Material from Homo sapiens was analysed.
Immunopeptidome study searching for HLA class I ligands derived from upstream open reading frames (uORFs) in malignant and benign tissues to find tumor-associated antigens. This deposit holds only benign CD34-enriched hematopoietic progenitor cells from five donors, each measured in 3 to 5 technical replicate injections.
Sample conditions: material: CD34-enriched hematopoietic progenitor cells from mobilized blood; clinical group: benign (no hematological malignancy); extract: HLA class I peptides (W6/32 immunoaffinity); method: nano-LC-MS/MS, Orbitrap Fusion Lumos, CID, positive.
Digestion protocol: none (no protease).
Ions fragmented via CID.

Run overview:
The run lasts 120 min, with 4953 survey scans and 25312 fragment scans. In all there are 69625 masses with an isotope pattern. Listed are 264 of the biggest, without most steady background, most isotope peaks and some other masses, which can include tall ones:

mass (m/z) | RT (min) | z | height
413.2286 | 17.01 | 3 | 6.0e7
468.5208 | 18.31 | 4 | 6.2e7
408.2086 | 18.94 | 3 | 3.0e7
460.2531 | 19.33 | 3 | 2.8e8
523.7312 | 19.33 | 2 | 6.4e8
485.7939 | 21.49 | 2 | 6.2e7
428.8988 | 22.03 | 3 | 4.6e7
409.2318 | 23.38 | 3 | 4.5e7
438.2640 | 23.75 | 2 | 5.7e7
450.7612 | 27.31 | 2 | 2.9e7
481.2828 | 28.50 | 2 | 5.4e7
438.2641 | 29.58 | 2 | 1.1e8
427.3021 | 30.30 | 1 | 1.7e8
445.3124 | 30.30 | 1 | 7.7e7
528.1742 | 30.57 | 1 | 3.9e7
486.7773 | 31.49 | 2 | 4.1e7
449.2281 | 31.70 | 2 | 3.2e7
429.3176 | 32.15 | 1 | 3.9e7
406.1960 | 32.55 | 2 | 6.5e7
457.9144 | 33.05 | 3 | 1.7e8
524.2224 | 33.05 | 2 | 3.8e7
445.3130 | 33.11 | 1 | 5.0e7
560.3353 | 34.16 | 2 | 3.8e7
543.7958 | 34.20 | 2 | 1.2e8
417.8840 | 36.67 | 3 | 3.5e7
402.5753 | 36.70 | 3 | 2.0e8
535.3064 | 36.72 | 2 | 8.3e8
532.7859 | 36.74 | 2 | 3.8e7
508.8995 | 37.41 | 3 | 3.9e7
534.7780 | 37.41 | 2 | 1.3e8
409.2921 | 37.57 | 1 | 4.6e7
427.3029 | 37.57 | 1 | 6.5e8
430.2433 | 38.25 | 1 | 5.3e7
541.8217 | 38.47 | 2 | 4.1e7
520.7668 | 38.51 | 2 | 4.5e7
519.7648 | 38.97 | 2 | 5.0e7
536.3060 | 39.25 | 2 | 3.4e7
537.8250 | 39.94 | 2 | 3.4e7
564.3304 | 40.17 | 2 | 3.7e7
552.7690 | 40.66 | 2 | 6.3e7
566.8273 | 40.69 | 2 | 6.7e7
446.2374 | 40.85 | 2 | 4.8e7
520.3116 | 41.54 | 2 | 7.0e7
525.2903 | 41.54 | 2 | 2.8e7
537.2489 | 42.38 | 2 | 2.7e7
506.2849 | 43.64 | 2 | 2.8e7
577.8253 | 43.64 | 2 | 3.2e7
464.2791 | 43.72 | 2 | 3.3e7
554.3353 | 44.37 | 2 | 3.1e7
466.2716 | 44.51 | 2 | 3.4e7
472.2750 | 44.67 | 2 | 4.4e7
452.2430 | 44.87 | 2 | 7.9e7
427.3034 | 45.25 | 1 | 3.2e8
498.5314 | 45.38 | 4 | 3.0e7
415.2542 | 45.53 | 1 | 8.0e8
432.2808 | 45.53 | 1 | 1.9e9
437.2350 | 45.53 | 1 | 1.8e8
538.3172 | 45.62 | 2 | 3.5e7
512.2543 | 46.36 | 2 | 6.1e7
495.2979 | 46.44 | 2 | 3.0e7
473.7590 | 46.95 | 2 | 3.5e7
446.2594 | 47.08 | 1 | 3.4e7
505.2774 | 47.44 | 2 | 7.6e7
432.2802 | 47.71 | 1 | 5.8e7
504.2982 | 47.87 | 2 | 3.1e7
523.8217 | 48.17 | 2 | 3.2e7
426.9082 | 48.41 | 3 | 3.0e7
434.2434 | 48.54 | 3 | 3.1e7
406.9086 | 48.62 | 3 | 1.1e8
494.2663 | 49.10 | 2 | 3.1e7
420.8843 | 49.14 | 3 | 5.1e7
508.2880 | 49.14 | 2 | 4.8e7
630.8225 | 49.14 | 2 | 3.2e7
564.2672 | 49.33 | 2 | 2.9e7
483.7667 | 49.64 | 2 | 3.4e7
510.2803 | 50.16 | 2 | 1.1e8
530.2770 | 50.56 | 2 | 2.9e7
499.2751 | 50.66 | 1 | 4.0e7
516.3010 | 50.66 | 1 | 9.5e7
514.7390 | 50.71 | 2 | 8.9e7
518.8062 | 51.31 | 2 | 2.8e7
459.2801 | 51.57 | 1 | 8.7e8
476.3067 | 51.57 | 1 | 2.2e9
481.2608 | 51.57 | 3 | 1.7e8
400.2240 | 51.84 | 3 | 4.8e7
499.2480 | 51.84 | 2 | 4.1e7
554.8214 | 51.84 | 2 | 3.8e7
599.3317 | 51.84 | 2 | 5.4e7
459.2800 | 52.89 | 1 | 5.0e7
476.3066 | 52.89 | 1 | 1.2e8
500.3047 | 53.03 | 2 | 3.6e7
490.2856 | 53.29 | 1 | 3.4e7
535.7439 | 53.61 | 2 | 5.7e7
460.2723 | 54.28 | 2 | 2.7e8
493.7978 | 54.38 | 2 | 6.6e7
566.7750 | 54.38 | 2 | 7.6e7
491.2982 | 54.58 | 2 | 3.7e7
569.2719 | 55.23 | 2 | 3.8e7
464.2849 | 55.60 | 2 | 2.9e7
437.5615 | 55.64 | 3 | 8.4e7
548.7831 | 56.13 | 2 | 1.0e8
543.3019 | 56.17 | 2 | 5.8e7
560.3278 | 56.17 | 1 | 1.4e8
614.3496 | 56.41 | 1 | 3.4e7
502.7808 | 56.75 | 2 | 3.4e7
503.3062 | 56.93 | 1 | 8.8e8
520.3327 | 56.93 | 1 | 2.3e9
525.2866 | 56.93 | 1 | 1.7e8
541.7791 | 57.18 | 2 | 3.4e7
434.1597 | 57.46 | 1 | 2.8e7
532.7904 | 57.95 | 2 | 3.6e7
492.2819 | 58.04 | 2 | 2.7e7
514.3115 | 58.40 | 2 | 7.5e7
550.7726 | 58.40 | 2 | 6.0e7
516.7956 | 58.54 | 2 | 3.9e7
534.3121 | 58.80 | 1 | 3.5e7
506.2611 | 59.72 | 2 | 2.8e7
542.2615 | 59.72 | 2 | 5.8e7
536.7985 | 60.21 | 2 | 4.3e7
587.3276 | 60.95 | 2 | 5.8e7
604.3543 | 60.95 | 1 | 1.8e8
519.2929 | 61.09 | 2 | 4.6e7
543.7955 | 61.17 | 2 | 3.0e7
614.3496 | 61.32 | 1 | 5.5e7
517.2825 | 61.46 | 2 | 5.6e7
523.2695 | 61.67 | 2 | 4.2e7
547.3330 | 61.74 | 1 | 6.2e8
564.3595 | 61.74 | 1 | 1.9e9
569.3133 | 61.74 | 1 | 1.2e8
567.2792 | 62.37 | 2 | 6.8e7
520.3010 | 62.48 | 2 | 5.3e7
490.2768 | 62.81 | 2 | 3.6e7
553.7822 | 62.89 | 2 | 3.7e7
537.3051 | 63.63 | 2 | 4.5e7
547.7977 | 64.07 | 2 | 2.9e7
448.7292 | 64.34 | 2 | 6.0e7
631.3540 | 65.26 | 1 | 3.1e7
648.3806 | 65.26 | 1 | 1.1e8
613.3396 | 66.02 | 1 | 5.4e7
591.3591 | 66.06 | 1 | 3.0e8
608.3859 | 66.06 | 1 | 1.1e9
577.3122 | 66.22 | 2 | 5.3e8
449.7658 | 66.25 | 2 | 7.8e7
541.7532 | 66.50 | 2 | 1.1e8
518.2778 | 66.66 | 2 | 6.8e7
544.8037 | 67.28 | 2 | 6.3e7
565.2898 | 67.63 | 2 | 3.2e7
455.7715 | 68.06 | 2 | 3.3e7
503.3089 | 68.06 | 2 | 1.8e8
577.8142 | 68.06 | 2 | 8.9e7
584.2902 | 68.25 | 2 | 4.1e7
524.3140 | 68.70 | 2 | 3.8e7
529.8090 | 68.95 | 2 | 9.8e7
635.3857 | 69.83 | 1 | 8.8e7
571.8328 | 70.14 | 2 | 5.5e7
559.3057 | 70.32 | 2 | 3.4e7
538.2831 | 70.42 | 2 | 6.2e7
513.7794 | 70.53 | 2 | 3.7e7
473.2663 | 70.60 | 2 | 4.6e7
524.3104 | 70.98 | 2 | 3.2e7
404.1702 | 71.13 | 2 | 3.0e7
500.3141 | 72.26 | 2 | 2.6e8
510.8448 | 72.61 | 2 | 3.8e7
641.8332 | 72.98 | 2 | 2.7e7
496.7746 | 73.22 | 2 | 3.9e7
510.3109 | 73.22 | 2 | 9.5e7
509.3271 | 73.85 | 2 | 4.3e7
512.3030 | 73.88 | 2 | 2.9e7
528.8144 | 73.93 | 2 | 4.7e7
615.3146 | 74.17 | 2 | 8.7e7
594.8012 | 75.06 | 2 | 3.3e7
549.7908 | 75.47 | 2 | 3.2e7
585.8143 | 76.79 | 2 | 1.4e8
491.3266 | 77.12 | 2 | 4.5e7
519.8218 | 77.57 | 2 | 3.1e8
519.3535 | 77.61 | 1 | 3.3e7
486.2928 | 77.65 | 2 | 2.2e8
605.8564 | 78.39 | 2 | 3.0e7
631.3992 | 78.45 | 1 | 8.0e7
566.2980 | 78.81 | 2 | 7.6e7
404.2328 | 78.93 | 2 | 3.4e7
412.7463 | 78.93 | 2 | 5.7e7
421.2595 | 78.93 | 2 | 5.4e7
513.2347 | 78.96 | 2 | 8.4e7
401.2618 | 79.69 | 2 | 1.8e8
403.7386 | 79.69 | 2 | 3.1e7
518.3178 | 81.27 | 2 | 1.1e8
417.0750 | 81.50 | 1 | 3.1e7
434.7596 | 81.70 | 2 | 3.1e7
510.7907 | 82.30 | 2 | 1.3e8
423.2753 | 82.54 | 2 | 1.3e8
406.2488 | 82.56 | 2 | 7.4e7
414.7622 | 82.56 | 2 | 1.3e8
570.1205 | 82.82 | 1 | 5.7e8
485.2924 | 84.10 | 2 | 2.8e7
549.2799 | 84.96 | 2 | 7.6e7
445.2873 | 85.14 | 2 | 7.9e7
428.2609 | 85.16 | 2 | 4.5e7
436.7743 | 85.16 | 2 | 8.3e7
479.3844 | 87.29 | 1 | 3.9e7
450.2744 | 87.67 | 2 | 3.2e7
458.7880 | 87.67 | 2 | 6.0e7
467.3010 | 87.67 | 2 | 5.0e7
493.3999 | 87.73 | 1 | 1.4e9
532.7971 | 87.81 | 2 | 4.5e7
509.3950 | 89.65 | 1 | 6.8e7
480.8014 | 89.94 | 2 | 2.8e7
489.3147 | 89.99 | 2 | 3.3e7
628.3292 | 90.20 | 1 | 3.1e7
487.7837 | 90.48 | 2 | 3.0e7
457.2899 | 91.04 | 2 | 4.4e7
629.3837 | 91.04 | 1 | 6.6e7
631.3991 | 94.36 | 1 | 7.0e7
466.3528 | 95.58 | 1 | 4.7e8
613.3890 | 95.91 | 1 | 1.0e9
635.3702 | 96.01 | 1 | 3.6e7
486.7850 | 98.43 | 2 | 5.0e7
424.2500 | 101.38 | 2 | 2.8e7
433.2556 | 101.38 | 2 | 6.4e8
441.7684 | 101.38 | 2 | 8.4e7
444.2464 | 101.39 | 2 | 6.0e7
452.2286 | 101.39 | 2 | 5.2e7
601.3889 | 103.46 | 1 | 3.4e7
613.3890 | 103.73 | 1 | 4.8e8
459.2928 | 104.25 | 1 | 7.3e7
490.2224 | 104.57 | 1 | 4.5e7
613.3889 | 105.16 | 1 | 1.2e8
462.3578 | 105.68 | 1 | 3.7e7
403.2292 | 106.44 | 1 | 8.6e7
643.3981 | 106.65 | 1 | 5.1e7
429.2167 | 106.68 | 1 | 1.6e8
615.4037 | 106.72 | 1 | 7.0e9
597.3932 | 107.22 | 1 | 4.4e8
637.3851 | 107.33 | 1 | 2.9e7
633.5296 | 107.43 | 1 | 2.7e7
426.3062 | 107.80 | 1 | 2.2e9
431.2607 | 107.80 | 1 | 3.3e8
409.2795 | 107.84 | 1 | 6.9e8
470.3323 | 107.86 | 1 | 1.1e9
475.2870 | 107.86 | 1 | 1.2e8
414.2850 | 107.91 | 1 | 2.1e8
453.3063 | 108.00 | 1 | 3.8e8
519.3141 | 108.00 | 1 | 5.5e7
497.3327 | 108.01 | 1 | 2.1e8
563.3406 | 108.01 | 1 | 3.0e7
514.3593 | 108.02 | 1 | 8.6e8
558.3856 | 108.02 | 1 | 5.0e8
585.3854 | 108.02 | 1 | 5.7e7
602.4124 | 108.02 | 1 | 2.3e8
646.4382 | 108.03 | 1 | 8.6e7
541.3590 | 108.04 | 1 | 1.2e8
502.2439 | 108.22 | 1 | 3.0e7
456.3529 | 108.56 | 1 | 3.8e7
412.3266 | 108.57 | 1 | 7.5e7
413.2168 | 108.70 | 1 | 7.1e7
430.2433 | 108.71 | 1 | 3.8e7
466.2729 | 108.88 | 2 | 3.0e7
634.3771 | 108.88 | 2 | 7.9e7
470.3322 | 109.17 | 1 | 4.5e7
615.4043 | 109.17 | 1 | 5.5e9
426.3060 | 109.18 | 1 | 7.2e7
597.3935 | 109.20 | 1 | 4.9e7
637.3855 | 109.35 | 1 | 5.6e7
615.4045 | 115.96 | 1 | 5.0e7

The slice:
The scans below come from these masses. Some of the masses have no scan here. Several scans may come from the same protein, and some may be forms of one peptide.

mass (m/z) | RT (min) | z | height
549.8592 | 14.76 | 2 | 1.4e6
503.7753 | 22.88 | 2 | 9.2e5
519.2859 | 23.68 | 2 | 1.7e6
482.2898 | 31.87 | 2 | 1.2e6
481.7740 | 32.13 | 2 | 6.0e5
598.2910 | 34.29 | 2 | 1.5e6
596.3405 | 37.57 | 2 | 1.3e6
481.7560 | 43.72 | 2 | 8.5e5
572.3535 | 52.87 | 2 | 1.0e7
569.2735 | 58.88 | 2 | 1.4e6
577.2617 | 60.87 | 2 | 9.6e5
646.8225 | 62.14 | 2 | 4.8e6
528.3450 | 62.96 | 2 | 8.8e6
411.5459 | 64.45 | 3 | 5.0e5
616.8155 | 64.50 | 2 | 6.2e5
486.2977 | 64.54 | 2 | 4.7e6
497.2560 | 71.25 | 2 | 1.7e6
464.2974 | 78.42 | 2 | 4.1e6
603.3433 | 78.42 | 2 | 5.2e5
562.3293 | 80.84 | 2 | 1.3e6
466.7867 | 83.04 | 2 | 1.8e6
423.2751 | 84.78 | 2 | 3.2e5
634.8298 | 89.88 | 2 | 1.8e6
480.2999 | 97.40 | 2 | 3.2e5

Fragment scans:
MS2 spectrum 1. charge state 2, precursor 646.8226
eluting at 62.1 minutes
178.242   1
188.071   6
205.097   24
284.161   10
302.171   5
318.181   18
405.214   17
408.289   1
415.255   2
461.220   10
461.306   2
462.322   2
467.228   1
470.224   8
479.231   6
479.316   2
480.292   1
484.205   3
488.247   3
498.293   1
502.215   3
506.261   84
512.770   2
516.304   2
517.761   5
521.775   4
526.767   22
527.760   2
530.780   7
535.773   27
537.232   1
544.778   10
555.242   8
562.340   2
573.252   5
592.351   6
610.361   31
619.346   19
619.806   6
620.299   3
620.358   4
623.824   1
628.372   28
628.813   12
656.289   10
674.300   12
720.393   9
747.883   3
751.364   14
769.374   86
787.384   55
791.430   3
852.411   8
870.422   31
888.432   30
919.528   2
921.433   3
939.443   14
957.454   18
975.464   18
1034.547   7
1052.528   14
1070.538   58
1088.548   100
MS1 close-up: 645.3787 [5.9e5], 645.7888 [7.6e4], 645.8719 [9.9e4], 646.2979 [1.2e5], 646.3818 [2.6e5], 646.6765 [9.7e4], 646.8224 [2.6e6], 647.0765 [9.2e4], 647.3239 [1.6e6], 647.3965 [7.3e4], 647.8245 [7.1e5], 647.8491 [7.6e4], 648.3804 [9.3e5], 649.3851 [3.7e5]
Peptide candidates:
1. EEDKATITSLW 99%
Source protein: Hemoglobin subunit gamma-2 (HBG2, P69892) (or a close relative)
Assignments: y1 205.097, int ITS-H2O 284.161, int ITS 302.171, y2 318.181, y3 405.214, int ITSL 415.255, b9-H2O^2 479.231, b4-H2O 484.205, y4-H2O 488.247, b4 502.215, y4 506.261, b10-H2O^2 535.773, b10^2 544.778, b5-H2O 555.242, b5 573.252, y5 619.346, b6-H2O 656.289, b6 674.300, y6 720.393, b7-H2O 769.374, b7 787.384, y7 791.430, b8-H2O 870.422, b8 888.432, y8 919.528, b9-H2O 957.454, b9 975.464, y9 1034.547, b10-H2O 1070.538, b10 1088.548

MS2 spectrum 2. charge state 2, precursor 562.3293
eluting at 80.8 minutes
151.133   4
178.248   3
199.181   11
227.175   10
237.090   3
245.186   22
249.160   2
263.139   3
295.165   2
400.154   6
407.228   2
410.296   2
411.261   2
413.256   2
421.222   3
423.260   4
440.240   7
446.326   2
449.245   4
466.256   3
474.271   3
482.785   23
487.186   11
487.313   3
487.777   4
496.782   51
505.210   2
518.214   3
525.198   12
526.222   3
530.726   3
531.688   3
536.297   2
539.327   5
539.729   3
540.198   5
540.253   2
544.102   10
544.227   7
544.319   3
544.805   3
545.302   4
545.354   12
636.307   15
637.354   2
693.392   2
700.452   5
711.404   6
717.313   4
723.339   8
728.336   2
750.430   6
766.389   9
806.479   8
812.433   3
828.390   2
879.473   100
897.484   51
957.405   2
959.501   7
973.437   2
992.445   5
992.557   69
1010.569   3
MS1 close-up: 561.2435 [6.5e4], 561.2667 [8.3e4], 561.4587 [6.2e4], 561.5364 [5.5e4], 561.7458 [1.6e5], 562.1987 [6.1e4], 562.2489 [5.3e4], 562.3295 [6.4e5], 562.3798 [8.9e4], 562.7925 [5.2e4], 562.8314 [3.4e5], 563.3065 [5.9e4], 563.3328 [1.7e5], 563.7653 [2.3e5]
Peptide candidates:
1. ILWSHLELL 99%
Source protein: GA-binding protein alpha chain (GABPA, Q06546)
Assignments: a2 199.181, b2 227.175, y2 245.186, b3 413.256, b7^2 440.240, y7^2 449.245, y4 487.313, b8-H2O^2 487.777, b8^2 496.782, y6-H2O 693.392, y6 711.404, b6 750.430, b7 879.473, y7 897.484, b8 992.557, y8 1010.569
Likely co-fragmented peptide: YLMDLSYSM [z=2] - y2 237.090, y3 400.154, y4 487.186, b5 636.307, b6 723.339, b8 973.437

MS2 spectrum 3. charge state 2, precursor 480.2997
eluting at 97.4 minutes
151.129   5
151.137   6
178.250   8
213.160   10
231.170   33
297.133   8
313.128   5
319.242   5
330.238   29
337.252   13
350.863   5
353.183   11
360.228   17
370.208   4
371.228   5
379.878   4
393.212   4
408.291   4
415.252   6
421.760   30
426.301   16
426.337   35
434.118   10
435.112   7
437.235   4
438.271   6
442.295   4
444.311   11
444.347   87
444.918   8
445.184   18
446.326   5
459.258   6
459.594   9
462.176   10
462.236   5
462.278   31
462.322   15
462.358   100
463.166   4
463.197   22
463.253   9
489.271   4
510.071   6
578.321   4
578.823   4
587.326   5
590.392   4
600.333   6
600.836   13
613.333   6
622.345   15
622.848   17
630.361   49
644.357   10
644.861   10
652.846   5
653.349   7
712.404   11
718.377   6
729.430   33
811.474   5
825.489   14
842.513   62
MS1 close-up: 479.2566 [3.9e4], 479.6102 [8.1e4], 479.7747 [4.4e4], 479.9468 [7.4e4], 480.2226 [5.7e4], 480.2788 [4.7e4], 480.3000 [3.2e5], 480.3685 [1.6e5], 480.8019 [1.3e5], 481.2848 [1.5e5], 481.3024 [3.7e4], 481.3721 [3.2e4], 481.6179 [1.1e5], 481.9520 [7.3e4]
Peptide candidates:
1. ALANLFVIV 95%
Source protein: Ubiquitin-conjugating enzyme E2 J2 (UBE2J2, Q8N2K1)
Assignments: y2-H2O 213.160, y2 231.170, y3 330.238, b4-NH3 353.183, int LFV 360.228, b4 370.208, y5 590.392, b6-NH3 613.333, b6 630.361, b7-NH3 712.404, b7 729.430, b8-NH3 825.489, b8 842.513

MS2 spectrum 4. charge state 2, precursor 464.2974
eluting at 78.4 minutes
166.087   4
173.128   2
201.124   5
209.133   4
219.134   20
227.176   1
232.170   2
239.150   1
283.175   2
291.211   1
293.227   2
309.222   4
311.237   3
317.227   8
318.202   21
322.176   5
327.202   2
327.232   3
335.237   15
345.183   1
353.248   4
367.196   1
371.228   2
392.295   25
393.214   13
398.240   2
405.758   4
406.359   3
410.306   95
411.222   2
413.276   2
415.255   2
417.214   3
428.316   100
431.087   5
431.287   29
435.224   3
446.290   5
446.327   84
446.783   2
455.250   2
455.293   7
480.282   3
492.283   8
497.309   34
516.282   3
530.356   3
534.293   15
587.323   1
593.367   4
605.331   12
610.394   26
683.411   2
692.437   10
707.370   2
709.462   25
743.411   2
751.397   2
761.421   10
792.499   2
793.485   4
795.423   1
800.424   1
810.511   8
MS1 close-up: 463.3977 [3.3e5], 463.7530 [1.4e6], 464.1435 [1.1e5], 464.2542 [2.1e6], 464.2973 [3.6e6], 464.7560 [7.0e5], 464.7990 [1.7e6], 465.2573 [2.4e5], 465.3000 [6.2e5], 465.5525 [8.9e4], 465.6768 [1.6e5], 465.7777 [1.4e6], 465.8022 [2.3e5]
Peptide candidates:
1. LLGNVLVTV 99%
Source protein: Hemoglobin subunit gamma-2 (HBG2, P69892) (or a close relative)
Assignments: y2-H2O 201.124, y2 219.134, b2 227.176, y3 318.202, int NVL 327.202, b4 398.240, y4-H2O 413.276, y4 431.287, parent-H2O^2 455.293, b5-NH3 480.282, b5 497.309, y5 530.356, b6-NH3 593.367, b6 610.394, y7-H2O 683.411, b7-NH3 692.437, b7 709.462, b8-H2O 792.499, b8-NH3 793.485, b8 810.511
Likely co-fragmented peptide: AYSIVAGVF [z=2] - y1 166.087, y3 322.176, y4 393.214, b4 435.224, y5 492.283, b5 534.293, b6 605.331, b8 761.421

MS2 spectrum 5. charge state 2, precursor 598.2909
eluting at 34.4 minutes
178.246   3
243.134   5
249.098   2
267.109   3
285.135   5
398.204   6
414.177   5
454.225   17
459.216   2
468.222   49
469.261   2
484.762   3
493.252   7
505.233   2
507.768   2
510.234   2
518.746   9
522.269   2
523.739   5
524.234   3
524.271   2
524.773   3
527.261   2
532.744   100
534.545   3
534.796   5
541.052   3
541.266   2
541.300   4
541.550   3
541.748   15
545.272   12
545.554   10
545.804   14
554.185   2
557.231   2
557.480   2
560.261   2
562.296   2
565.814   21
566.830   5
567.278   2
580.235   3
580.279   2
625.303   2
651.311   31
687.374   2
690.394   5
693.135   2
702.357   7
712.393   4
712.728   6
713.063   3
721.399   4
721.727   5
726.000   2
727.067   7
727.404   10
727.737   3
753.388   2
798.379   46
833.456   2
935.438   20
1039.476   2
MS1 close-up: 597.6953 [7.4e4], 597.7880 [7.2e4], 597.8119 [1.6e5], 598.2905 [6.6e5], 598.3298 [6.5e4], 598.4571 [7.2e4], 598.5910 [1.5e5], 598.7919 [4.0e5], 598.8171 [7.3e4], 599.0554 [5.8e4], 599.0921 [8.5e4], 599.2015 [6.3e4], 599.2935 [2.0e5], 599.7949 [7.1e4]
Peptide candidates:
1. RYTTEFHEL 99%
Source protein: Wee1-like protein kinase (WEE1, P30291)
Assignments: y2-H2O 243.134, int HE-H2O 249.098, int HE 267.109, int FH 285.135, y3 398.204, int EFH 414.177, b7-H2O^2 459.216, b7^2 468.222, b4 522.269, b8-H2O^2 523.739, b8-NH3^2 524.234, y4-H2O 527.261, b8^2 532.744, y4 545.272, b5 651.311, b6 798.379, b7 935.438, y8 1039.476

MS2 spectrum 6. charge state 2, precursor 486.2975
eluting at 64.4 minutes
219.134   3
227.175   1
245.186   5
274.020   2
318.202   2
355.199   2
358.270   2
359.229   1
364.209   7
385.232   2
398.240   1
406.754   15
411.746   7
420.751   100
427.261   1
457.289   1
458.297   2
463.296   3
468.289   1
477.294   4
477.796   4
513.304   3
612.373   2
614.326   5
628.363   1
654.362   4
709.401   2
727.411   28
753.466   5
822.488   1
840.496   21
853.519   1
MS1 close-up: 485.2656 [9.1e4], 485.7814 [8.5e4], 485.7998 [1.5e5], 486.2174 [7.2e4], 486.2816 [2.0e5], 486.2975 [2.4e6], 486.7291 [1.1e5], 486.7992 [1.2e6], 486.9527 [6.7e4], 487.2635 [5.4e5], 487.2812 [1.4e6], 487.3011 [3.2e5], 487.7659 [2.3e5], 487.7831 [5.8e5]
Peptide candidates:
1. ALGRESLIL 85%
Assignments: y2-H2O 227.175, y2 245.186, b7-H2O^2 355.199, y3 358.270, b7^2 364.209, y7-H2O^2 385.232, b8-H2O^2 411.746, b8^2 420.751, parent-H2O^2 477.294, parent-H2O^2 13C 477.796, b6 614.326, b7-H2O 709.401, b7 727.411, b8-H2O 822.488, b8 840.496

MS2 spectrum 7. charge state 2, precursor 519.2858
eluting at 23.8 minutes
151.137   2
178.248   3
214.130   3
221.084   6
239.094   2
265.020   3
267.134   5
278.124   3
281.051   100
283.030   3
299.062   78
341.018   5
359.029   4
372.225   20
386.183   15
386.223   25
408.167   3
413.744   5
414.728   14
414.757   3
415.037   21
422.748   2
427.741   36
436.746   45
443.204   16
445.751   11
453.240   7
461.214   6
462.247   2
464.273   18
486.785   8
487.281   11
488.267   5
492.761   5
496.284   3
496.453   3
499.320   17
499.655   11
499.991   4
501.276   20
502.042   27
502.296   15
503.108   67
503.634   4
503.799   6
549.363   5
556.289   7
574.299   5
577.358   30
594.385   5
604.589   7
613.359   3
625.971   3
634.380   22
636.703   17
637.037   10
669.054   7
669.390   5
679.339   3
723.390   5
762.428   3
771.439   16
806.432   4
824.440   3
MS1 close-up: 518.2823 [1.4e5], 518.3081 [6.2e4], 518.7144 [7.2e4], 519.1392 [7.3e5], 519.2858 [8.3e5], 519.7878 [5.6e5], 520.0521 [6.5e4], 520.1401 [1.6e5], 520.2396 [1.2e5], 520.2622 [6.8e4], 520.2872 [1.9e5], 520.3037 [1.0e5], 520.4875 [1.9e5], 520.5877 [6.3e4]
Peptide candidates:
1. GRLHLGHTF 99%
Source protein: Leucine--tRNA ligase, cytoplasmic (LARS1, Q9P2J5)
Assignments: b2 214.130, y2 267.134, y3-H2O 386.183, b7^2 386.223, b8-H2O^2 427.741, b8^2 436.746, y4-H2O 443.204, y4 461.214, b4 464.273, a5 549.363, y5-H2O 556.289, y5 574.299, b5 577.358, b6 634.380, b7 771.439, y7-H2O 806.432, y7 824.440

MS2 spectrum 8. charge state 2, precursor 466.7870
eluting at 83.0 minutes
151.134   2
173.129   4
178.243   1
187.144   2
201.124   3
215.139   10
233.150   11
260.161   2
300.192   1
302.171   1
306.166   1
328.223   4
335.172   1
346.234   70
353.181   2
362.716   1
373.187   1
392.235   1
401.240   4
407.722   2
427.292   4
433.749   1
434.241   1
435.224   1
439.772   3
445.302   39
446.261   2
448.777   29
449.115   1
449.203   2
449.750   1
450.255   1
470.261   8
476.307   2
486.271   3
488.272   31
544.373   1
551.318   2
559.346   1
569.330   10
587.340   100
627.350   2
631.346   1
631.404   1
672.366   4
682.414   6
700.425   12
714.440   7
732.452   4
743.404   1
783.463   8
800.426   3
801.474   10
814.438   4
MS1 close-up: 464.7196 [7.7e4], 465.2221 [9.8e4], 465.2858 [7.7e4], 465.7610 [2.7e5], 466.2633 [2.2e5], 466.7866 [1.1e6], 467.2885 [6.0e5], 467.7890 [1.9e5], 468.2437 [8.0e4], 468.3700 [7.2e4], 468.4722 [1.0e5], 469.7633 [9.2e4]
Peptide candidates:
1. SLTSVVLTL 99%
Source protein: Probable ATP-dependent RNA helicase DHX40 (DHX40, Q8IX18)
Assignments: a2 173.129, b2 201.124, y2-H2O 215.139, y2 233.150, b3 302.171, y3-H2O 328.223, y3 346.234, int LTSV 401.240, y4-H2O 427.292, y4 445.302, b5-H2O 470.261, b5 488.272, y5 544.373, a6 559.346, b6-H2O 569.330, b6 587.340, y6 631.404, b7-H2O 682.414, b7 700.425, y7-H2O 714.440, y7 732.452, b8-H2O 783.463, b8 801.474

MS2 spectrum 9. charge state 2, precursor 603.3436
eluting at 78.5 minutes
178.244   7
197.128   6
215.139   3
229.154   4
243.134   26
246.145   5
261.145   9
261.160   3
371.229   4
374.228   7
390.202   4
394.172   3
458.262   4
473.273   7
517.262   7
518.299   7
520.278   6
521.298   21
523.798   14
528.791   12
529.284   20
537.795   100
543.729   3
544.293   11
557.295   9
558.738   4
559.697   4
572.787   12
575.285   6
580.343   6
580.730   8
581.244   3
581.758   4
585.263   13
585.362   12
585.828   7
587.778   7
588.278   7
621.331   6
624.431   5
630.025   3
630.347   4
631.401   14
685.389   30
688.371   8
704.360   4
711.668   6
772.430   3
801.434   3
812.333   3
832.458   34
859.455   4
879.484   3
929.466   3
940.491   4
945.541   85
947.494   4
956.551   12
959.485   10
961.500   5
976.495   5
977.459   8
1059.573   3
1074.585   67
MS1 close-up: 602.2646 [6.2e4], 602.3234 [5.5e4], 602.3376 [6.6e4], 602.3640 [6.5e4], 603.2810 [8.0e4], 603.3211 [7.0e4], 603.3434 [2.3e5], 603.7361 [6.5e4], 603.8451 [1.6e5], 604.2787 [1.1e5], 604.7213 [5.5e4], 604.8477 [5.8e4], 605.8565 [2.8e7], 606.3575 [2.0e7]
Peptide candidates:
1. KLTDNIFLEI 99%
Source protein: Deoxynucleoside triphosphate triphosphohydrolase SAMHD1 (SAMHD1, Q9Y3Z3)
Assignments: int LT-H2O 197.128, int LT 215.139, y2-H2O 243.134, y2 261.145, int IF 261.160, y3 374.228, int FLE 390.202, b4 458.262, b8^2 473.273, y4 521.298, b9-H2O^2 528.791, b9-NH3^2 529.284, b9^2 537.795, b6 685.389, b7 832.458, b8 945.541, y9-H2O 1059.573, b9 1074.585

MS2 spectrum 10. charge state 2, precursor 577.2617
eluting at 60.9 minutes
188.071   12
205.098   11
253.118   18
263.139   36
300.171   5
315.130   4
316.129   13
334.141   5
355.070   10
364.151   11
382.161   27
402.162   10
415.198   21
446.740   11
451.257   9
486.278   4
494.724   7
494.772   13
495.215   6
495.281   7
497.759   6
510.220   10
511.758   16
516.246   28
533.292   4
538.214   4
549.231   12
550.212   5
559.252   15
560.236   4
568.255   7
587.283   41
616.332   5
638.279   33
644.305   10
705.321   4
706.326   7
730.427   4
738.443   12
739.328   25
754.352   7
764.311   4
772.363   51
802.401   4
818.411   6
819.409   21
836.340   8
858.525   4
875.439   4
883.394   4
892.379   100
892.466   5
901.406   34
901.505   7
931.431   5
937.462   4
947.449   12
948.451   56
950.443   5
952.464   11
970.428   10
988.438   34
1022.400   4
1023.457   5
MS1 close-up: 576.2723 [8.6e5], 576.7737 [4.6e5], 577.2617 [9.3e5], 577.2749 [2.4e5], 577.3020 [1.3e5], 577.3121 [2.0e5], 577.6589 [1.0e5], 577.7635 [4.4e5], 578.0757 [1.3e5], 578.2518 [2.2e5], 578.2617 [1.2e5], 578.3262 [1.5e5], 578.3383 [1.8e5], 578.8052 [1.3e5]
Peptide candidates:
1. IWDTAGQESF 99%
Source protein: Ras-related protein Rab-2A (RAB2A, P61019) (or a close relative)
Assignments: y2 253.118, b2 300.171, int GQE 315.130, y3-H2O 364.151, y3 382.161, int GQES 402.162, b3 415.198, y4 510.220, b4 516.246, y5-H2O 549.231, y5-NH3 550.212, parent-H2O^2 568.255, b5 587.283, y6 638.279, b6 644.305, y7 739.328, b7-H2O 754.352, b7 772.363, y8-H2O 836.340, b8-H2O 883.394, b8 901.406, b9-H2O 970.428, b9 988.438

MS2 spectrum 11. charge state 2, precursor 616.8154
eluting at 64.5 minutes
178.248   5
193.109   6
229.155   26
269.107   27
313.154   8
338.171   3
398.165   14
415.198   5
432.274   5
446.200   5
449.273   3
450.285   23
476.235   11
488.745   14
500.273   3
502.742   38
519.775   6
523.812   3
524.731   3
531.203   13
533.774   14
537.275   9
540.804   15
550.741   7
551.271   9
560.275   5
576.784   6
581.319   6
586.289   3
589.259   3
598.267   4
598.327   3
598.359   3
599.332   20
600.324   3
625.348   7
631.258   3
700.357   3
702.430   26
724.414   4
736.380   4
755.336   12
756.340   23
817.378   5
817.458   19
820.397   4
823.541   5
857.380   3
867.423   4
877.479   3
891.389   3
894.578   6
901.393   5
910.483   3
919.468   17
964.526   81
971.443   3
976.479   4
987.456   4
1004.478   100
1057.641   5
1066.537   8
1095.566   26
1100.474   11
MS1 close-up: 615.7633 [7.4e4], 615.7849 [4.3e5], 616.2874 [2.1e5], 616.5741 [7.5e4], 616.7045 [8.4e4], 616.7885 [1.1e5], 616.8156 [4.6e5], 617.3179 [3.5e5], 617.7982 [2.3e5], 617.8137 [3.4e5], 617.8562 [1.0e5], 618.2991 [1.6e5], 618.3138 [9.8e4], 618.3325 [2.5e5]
Peptide candidates:
1. HMFDGRFIPL 99%
Source protein: Deoxynucleoside triphosphate triphosphohydrolase SAMHD1 (SAMHD1, Q9Y3Z3)
Assignments: y2 229.155, b2 269.107, b3-H2O 398.165, b7^2 446.200, b8^2 502.742, b4 531.203, b9^2 551.271, y6 702.430, y7 817.458, b7 891.389, y8 964.526, a8 976.479, b8-NH3 987.456, b8 1004.478, y9 1095.566

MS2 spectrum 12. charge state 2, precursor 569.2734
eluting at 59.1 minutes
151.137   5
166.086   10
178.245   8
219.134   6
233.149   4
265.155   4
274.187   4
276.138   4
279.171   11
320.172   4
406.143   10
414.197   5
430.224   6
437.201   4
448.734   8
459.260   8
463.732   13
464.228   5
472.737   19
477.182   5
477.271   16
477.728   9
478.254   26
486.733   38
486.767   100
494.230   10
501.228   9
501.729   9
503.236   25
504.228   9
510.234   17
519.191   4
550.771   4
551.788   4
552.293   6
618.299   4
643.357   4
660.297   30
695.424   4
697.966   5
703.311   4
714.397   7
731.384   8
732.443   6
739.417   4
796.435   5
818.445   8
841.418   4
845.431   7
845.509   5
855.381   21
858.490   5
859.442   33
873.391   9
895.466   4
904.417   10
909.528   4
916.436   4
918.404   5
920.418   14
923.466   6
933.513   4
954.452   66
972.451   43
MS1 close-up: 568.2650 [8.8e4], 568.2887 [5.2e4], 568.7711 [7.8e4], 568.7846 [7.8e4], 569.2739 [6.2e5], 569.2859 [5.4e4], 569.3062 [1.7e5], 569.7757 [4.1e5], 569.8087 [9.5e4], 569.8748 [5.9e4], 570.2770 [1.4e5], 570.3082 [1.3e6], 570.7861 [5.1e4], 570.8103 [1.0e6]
Peptide candidates:
1. EYMAQHLVF 99%
Source protein: Striatin-interacting protein 1 (STRIP1, Q5VSL9)
Assignments: y1 166.086, y2 265.155, b3-H2O 406.143, b7^2 437.201, b4-H2O 477.182, b8-H2O^2 477.728, b8^2 486.733, y5 643.357, y6 714.397, y7 845.431, b7-H2O 855.381, b7 873.391, b8-H2O 954.452, b8 972.451
Likely co-fragmented peptide: RYPSNLQLF [z=2] - y2 279.171, b2 320.172, b5 618.299, b6 731.384, y7 818.445, b7 859.442

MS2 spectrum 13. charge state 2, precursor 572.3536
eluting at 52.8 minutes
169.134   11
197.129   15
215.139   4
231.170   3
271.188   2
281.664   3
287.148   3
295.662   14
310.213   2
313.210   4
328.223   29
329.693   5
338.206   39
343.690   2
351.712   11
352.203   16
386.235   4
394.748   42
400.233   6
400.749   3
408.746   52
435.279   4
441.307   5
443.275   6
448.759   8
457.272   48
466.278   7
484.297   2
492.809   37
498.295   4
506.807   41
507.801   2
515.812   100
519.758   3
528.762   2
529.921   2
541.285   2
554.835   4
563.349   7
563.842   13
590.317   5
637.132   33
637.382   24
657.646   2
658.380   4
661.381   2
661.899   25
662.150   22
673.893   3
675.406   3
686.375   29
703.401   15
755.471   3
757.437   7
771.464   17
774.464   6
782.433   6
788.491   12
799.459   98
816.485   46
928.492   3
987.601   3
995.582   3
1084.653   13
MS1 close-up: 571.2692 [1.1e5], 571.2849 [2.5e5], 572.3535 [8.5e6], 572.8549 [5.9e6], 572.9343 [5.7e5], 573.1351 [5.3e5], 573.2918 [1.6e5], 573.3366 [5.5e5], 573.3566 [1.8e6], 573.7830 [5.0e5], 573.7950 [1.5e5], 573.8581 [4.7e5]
Peptide candidates:
1. RRYNIIPVL 99%
Source protein: V-type proton ATPase subunit H (ATP6V1H, Q9UI12)
Assignments: int PV-CO 169.134, int PV 197.129, y2 231.170, b4-NH3^2 287.148, b4^2 295.662, y3-H2O 310.213, b2 313.210, y3 328.223, b5-NH3^2 343.690, b5^2 352.203, b6-NH3^2 400.233, b6^2 408.746, y4 441.307, b7-NH3^2 448.759, b7^2 457.272, b8-NH3^2 498.295, b8^2 506.807, parent-H2O^2 563.349, parent-NH3^2 563.842, b4 590.317, a5 675.406, b5-NH3 686.375, b5 703.401, a6 788.491, b6-NH3 799.459, b6 816.485, y8 987.601, b8-NH3 995.582

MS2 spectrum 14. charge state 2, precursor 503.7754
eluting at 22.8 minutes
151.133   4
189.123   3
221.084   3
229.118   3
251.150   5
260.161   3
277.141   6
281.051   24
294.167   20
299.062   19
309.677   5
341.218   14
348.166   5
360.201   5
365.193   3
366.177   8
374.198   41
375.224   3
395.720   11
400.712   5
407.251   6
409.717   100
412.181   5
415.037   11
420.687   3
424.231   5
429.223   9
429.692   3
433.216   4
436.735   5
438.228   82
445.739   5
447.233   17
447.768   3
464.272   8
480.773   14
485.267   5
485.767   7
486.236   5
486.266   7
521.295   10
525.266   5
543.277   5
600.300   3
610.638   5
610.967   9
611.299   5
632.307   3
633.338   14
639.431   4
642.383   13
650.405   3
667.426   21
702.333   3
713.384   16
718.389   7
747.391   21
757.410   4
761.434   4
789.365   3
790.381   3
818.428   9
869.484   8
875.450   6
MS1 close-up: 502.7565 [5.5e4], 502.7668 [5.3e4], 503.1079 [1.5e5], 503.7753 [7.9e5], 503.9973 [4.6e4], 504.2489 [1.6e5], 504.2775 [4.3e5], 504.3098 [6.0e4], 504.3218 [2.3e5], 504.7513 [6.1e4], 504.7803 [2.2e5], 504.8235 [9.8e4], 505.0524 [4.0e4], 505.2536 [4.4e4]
Peptide candidates:
1. HRLGGPEAGL 99%
Source protein: Ferritin light chain (FTL, P02792)
Assignments: y2 189.123, y3 260.161, b2-NH3 277.141, b2 294.167, b6^2 309.677, b7-H2O^2 365.193, b7^2 374.198, b8-H2O^2 400.712, b3 407.251, b8^2 409.717, b9-H2O^2 429.223, b9^2 438.228, b4 464.272, b5 521.295, y6-H2O 525.266, y6 543.277, y7 600.300, y8 713.384, b7 747.391, b8 818.428, y9 869.484, b9 875.450

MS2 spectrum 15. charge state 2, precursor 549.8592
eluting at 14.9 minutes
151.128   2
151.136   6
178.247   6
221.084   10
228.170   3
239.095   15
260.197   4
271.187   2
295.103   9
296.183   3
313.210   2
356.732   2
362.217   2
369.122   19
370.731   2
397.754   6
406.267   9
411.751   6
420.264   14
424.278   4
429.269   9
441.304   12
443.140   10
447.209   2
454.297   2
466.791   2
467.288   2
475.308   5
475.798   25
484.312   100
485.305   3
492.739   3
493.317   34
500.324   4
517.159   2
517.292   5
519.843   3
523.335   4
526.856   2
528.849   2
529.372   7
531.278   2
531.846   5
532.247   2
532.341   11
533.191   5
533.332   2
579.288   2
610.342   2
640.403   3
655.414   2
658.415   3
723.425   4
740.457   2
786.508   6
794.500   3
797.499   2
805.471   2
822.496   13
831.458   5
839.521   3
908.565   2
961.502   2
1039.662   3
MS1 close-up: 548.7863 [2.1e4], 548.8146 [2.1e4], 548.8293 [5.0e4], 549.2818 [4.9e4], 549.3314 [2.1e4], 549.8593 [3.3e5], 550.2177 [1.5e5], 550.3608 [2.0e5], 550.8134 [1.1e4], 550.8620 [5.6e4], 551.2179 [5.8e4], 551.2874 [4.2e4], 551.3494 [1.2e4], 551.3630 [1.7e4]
Peptide candidates:
1. RRKEGIVKL 99%
Source protein: Tyrosine-protein phosphatase non-receptor type 9 (PTPN9, P43378)
Assignments: int VK 228.170, y2 260.197, b2-NH3 296.183, b2 313.210, b6-NH3^2 362.217, b6^2 370.731, b7-NH3^2 411.751, b7^2 420.264, b3-NH3 424.278, b3 441.304, b8-H2O^2 475.308, b8-NH3^2 475.798, b8^2 484.312, y5 529.372, b5-NH3 610.342, y6-H2O 640.403, y6 658.415, b6-NH3 723.425, b6 740.457, y7 786.508, b7-NH3 822.496, b7 839.521

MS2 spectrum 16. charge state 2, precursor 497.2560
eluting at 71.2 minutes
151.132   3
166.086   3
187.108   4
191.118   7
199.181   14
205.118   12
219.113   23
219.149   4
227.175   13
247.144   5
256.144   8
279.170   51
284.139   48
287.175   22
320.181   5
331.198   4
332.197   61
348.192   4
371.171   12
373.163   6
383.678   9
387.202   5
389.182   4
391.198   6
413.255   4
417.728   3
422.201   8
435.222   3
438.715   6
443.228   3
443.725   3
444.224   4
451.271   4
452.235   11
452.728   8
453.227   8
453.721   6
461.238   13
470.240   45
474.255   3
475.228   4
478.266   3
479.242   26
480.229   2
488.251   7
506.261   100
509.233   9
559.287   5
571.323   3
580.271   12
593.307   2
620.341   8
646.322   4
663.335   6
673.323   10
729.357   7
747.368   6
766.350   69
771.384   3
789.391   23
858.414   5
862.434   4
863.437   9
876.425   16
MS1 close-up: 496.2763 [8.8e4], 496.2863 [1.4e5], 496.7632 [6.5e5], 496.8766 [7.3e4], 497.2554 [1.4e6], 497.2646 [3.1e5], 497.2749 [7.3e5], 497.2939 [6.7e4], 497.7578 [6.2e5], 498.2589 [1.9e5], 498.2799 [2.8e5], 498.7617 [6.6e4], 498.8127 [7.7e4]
Peptide candidates:
1. FVTSAPWSV 99%
Source protein: C-terminal-binding protein 2 (CTBP2, P56545)
Assignments: y2-H2O 187.108, y2 205.118, a2 219.149, b2 247.144, b3 348.192, int PWS 371.171, y3 391.198, b4 435.222, y4-H2O 470.240, a5 478.266, y4 488.251, b5 506.261, y5 559.287, y6 646.322, y7-H2O 729.357, y7 747.368, b7-H2O 771.384, b7 789.391, b8-H2O 858.414, b8 876.425

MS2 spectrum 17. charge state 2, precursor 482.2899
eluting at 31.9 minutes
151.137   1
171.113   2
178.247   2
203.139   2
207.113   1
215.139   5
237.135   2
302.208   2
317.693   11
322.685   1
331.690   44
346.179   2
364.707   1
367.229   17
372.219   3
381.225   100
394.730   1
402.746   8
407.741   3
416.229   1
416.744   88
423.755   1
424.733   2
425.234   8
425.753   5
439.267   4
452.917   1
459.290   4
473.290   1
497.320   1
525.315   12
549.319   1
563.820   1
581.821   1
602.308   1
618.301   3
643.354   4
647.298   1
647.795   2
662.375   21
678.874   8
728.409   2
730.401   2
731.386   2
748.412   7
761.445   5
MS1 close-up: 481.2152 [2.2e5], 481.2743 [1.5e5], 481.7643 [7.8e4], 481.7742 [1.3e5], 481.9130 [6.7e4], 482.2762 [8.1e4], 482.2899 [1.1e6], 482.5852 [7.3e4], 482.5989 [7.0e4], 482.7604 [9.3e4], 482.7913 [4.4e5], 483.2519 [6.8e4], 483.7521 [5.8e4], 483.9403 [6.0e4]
Peptide candidates:
1. GRTPIHVAI 98%
Source protein: Rabankyrin-5 (ANKFY1, Q9P2R3)
Assignments: int VA 171.113, y2 203.139, int HV 237.135, y3 302.208, b6-H2O^2 322.685, b6^2 331.690, b7-H2O^2 372.219, b7^2 381.225, b8-H2O^2 407.741, b8^2 416.744, y4 439.267, parent-H2O^2 473.290, a5 497.320, b5 525.315, b6 662.375, b7 761.445

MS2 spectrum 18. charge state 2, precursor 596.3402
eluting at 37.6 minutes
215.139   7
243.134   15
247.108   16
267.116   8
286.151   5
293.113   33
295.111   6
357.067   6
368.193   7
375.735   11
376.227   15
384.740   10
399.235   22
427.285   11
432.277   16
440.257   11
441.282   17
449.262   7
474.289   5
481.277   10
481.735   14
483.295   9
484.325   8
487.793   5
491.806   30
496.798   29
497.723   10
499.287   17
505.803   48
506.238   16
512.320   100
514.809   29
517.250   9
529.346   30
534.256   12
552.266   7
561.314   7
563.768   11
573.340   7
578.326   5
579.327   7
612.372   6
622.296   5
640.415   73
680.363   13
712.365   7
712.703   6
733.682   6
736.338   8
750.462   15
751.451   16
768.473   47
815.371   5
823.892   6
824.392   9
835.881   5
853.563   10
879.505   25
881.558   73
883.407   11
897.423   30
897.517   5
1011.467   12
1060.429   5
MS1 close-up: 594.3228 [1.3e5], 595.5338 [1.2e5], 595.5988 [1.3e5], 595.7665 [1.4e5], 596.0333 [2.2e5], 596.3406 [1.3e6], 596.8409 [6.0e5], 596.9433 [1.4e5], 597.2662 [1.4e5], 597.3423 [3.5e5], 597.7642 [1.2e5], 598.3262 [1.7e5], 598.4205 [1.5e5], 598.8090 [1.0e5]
Peptide candidates:
1. REILKQIEY 99%
Source protein: Deoxynucleoside triphosphate triphosphohydrolase SAMHD1 (SAMHD1, Q9Y3Z3)
Assignments: int EI-CO 215.139, int EI 243.134, b2 286.151, y2-H2O 293.113, b6-H2O^2 375.735, b6-NH3^2 376.227, b6^2 384.740, b3 399.235, b7-H2O^2 432.277, b7^2 441.282, a4 484.325, b8-H2O^2 496.798, int KQIE 499.287, b8^2 505.803, b4 512.320, y4-H2O 534.256, y4 552.266, b5 640.415, y5 680.363, b6-H2O 750.462, b6-NH3 751.451, b6 768.473, a7 853.563, b7 881.558

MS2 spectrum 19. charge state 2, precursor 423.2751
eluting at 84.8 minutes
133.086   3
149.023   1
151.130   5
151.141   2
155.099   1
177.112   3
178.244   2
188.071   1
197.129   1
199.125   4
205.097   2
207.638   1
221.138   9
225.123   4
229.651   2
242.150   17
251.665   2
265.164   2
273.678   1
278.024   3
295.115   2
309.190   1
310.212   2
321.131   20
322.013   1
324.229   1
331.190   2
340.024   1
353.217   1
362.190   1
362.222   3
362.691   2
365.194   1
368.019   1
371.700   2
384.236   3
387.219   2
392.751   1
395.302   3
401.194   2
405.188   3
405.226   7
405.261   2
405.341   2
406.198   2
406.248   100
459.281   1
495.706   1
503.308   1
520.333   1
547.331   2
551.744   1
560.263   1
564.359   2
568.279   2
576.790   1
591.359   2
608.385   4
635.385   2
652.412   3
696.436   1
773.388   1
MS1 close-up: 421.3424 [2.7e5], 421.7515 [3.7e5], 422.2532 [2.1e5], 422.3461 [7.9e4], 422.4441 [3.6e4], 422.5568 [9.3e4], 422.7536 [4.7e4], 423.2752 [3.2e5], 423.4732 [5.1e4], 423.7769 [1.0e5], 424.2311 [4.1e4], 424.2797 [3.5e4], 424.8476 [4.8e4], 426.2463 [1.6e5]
Peptide candidates: no peptide assigned

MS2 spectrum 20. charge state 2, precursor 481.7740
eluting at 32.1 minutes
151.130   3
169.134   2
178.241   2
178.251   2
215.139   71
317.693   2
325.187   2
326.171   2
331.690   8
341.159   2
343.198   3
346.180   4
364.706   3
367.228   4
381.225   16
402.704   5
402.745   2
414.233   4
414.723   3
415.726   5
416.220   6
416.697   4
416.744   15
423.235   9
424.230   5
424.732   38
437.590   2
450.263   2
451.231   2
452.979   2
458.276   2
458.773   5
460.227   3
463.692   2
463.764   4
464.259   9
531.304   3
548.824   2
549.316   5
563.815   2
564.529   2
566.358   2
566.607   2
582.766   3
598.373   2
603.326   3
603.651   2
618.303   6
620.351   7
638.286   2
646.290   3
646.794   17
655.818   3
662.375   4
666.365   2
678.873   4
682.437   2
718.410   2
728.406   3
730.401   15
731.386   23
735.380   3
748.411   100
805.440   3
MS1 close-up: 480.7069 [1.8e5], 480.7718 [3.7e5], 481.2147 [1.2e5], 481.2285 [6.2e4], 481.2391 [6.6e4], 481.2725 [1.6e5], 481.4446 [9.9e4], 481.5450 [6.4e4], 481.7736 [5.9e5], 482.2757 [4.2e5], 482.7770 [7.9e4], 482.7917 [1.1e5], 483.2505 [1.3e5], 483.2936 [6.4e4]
Peptide candidates:
1. QLHGIAQPV 90%
Source protein: GA-binding protein alpha chain (GABPA, Q06546)
Assignments: y2 215.139, y3-H2O 325.187, y3-NH3 326.171, y3 343.198, y4 414.233, b8-NH3^2 414.723, b8^2 423.235, b5-H2O 531.304, b5 549.316, b6-NH3 603.326, b6 620.351, b7-H2O 730.401, b7-NH3 731.386, b7 748.411

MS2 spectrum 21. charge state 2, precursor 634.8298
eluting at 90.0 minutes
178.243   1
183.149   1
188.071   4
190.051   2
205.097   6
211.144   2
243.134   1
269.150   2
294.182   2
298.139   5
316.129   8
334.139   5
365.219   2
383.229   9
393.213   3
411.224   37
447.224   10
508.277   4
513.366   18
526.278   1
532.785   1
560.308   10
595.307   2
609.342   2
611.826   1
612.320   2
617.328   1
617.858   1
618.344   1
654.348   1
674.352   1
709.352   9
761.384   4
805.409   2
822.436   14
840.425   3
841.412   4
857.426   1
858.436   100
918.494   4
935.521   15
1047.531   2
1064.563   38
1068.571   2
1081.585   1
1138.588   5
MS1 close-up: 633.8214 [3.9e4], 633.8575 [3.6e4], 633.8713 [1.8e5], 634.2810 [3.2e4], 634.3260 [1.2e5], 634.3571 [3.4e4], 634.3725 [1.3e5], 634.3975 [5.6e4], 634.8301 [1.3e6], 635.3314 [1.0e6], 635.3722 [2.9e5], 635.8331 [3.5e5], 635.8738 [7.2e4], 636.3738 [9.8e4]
Peptide candidates:
1. AEPLPSNILEW 99%
Source protein: Ubiquitin-conjugating enzyme E2 J2 (UBE2J2, Q8N2K1)
Assignments: int PL-CO 183.149, y1 205.097, int PL 211.144, int LE 243.134, b3 298.139, y2-H2O 316.129, y2 334.139, a4 383.229, b4-H2O 393.213, b4 411.224, y3 447.224, b5 508.277, y4 560.308, b6 595.307, int PSNILE 654.348, y5 674.352, b7 709.352, y6 761.384, b8-NH3 805.409, b8 822.436, y7-H2O 840.425, y7-NH3 841.412, y7 858.436, b9-NH3 918.494, b9 935.521, b10-NH3 1047.531, b10 1064.563, y9 1068.571

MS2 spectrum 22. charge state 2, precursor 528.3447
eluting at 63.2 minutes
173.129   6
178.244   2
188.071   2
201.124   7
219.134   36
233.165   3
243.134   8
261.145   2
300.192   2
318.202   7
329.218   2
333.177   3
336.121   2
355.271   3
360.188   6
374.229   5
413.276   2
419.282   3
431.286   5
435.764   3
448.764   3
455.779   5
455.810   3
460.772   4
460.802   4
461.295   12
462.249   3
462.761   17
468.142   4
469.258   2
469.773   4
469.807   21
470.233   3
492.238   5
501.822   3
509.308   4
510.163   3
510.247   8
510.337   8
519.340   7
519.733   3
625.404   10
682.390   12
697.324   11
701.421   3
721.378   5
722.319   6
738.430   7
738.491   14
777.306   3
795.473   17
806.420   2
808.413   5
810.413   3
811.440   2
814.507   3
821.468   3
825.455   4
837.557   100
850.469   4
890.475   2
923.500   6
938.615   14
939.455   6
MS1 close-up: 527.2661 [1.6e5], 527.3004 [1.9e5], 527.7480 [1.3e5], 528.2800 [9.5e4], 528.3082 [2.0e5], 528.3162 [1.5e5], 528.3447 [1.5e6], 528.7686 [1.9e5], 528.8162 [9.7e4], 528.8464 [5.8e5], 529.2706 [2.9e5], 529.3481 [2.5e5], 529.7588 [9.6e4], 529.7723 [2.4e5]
Against scan 4, the neutral mass is about 128.09 Da heavier. Shared peaks include that scan's y2, y3 and y4. Moved by the same mass: that scan's b2 to 355.271 (b3 here), b5 to 625.404 (b6 here), b6 to 738.491 (b7 here), b7 to 837.557 (b8 here).
Peptide candidates:
1. KLLGNVLVTV 99%
Source protein: Hemoglobin subunit gamma-2 (HBG2, P69892) (or a close relative)
Assignments: y2-H2O 201.124, y2 219.134, y3-H2O 300.192, y3 318.202, b3 355.271, y4-H2O 413.276, b8^2 419.282, y4 431.286, b9-H2O^2 460.802, b9-NH3^2 461.295, b9^2 469.807, b5-NH3 509.308, parent-H2O^2 519.340, b6 625.404, y7 701.421, b7 738.491, y8 814.507, b8 837.557

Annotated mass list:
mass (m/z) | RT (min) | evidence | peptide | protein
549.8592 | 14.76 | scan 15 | RRKEGIVKL | PTPN9
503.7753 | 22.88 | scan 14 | HRLGGPEAGL | FTL
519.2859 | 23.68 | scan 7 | GRLHLGHTF | LARS1
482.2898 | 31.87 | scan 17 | GRTPIHVAI | ANKFY1
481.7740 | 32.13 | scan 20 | QLHGIAQPV | GABPA
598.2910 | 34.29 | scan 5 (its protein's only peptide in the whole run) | RYTTEFHEL | WEE1 (rests on one peptide)
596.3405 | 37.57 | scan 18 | REILKQIEY | SAMHD1
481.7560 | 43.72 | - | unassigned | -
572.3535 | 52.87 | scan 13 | RRYNIIPVL | ATP6V1H
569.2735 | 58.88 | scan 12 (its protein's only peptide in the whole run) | EYMAQHLVF | STRIP1 (rests on one peptide)
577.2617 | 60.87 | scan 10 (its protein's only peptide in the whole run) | IWDTAGQESF | RAB2A (or a close relative) (rests on one peptide)
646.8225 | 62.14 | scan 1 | EEDKATITSLW | HBG2 (or a close relative)
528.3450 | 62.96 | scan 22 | KLLGNVLVTV | HBG2 (or a close relative)
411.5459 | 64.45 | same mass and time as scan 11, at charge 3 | HMFDGRFIPL | SAMHD1
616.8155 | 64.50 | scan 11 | HMFDGRFIPL | SAMHD1
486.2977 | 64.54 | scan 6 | ALGRESLIL | -
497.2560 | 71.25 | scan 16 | FVTSAPWSV | CTBP2
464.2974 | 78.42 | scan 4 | LLGNVLVTV | HBG2 (or a close relative)
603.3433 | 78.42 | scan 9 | KLTDNIFLEI | SAMHD1
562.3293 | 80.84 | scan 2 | ILWSHLELL | GABPA
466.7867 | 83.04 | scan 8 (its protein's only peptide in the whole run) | SLTSVVLTL | DHX40 (rests on one peptide)
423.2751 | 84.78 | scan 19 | unassigned | -
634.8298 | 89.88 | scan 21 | AEPLPSNILEW | UBE2J2
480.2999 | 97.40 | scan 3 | ALANLFVIV | UBE2J2

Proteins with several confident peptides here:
- Scans 1, 4 and 22: 3 peptides of Hemoglobin subunit gamma-2 (HBG2, P69892). These scans cover residues 6-16 and 105-114 of its 147 residues. Each could also come from a close relative.
- Scans 2 and 20: 2 peptides of GA-binding protein alpha chain (GABPA, Q06546). These scans cover residues 239-247 and 430-438 of its 454 residues.
- Scans 3 and 21: 2 peptides of Ubiquitin-conjugating enzyme E2 J2 (UBE2J2, Q8N2K1). These scans cover residues 34-44 and 232-240 of its 259 residues.
- Scans 9, 11 and 18: 3 peptides of Deoxynucleoside triphosphate triphosphohydrolase SAMHD1 (SAMHD1, Q9Y3Z3). These scans cover residues 215-224, 421-430 and 442-450 of its 626 residues.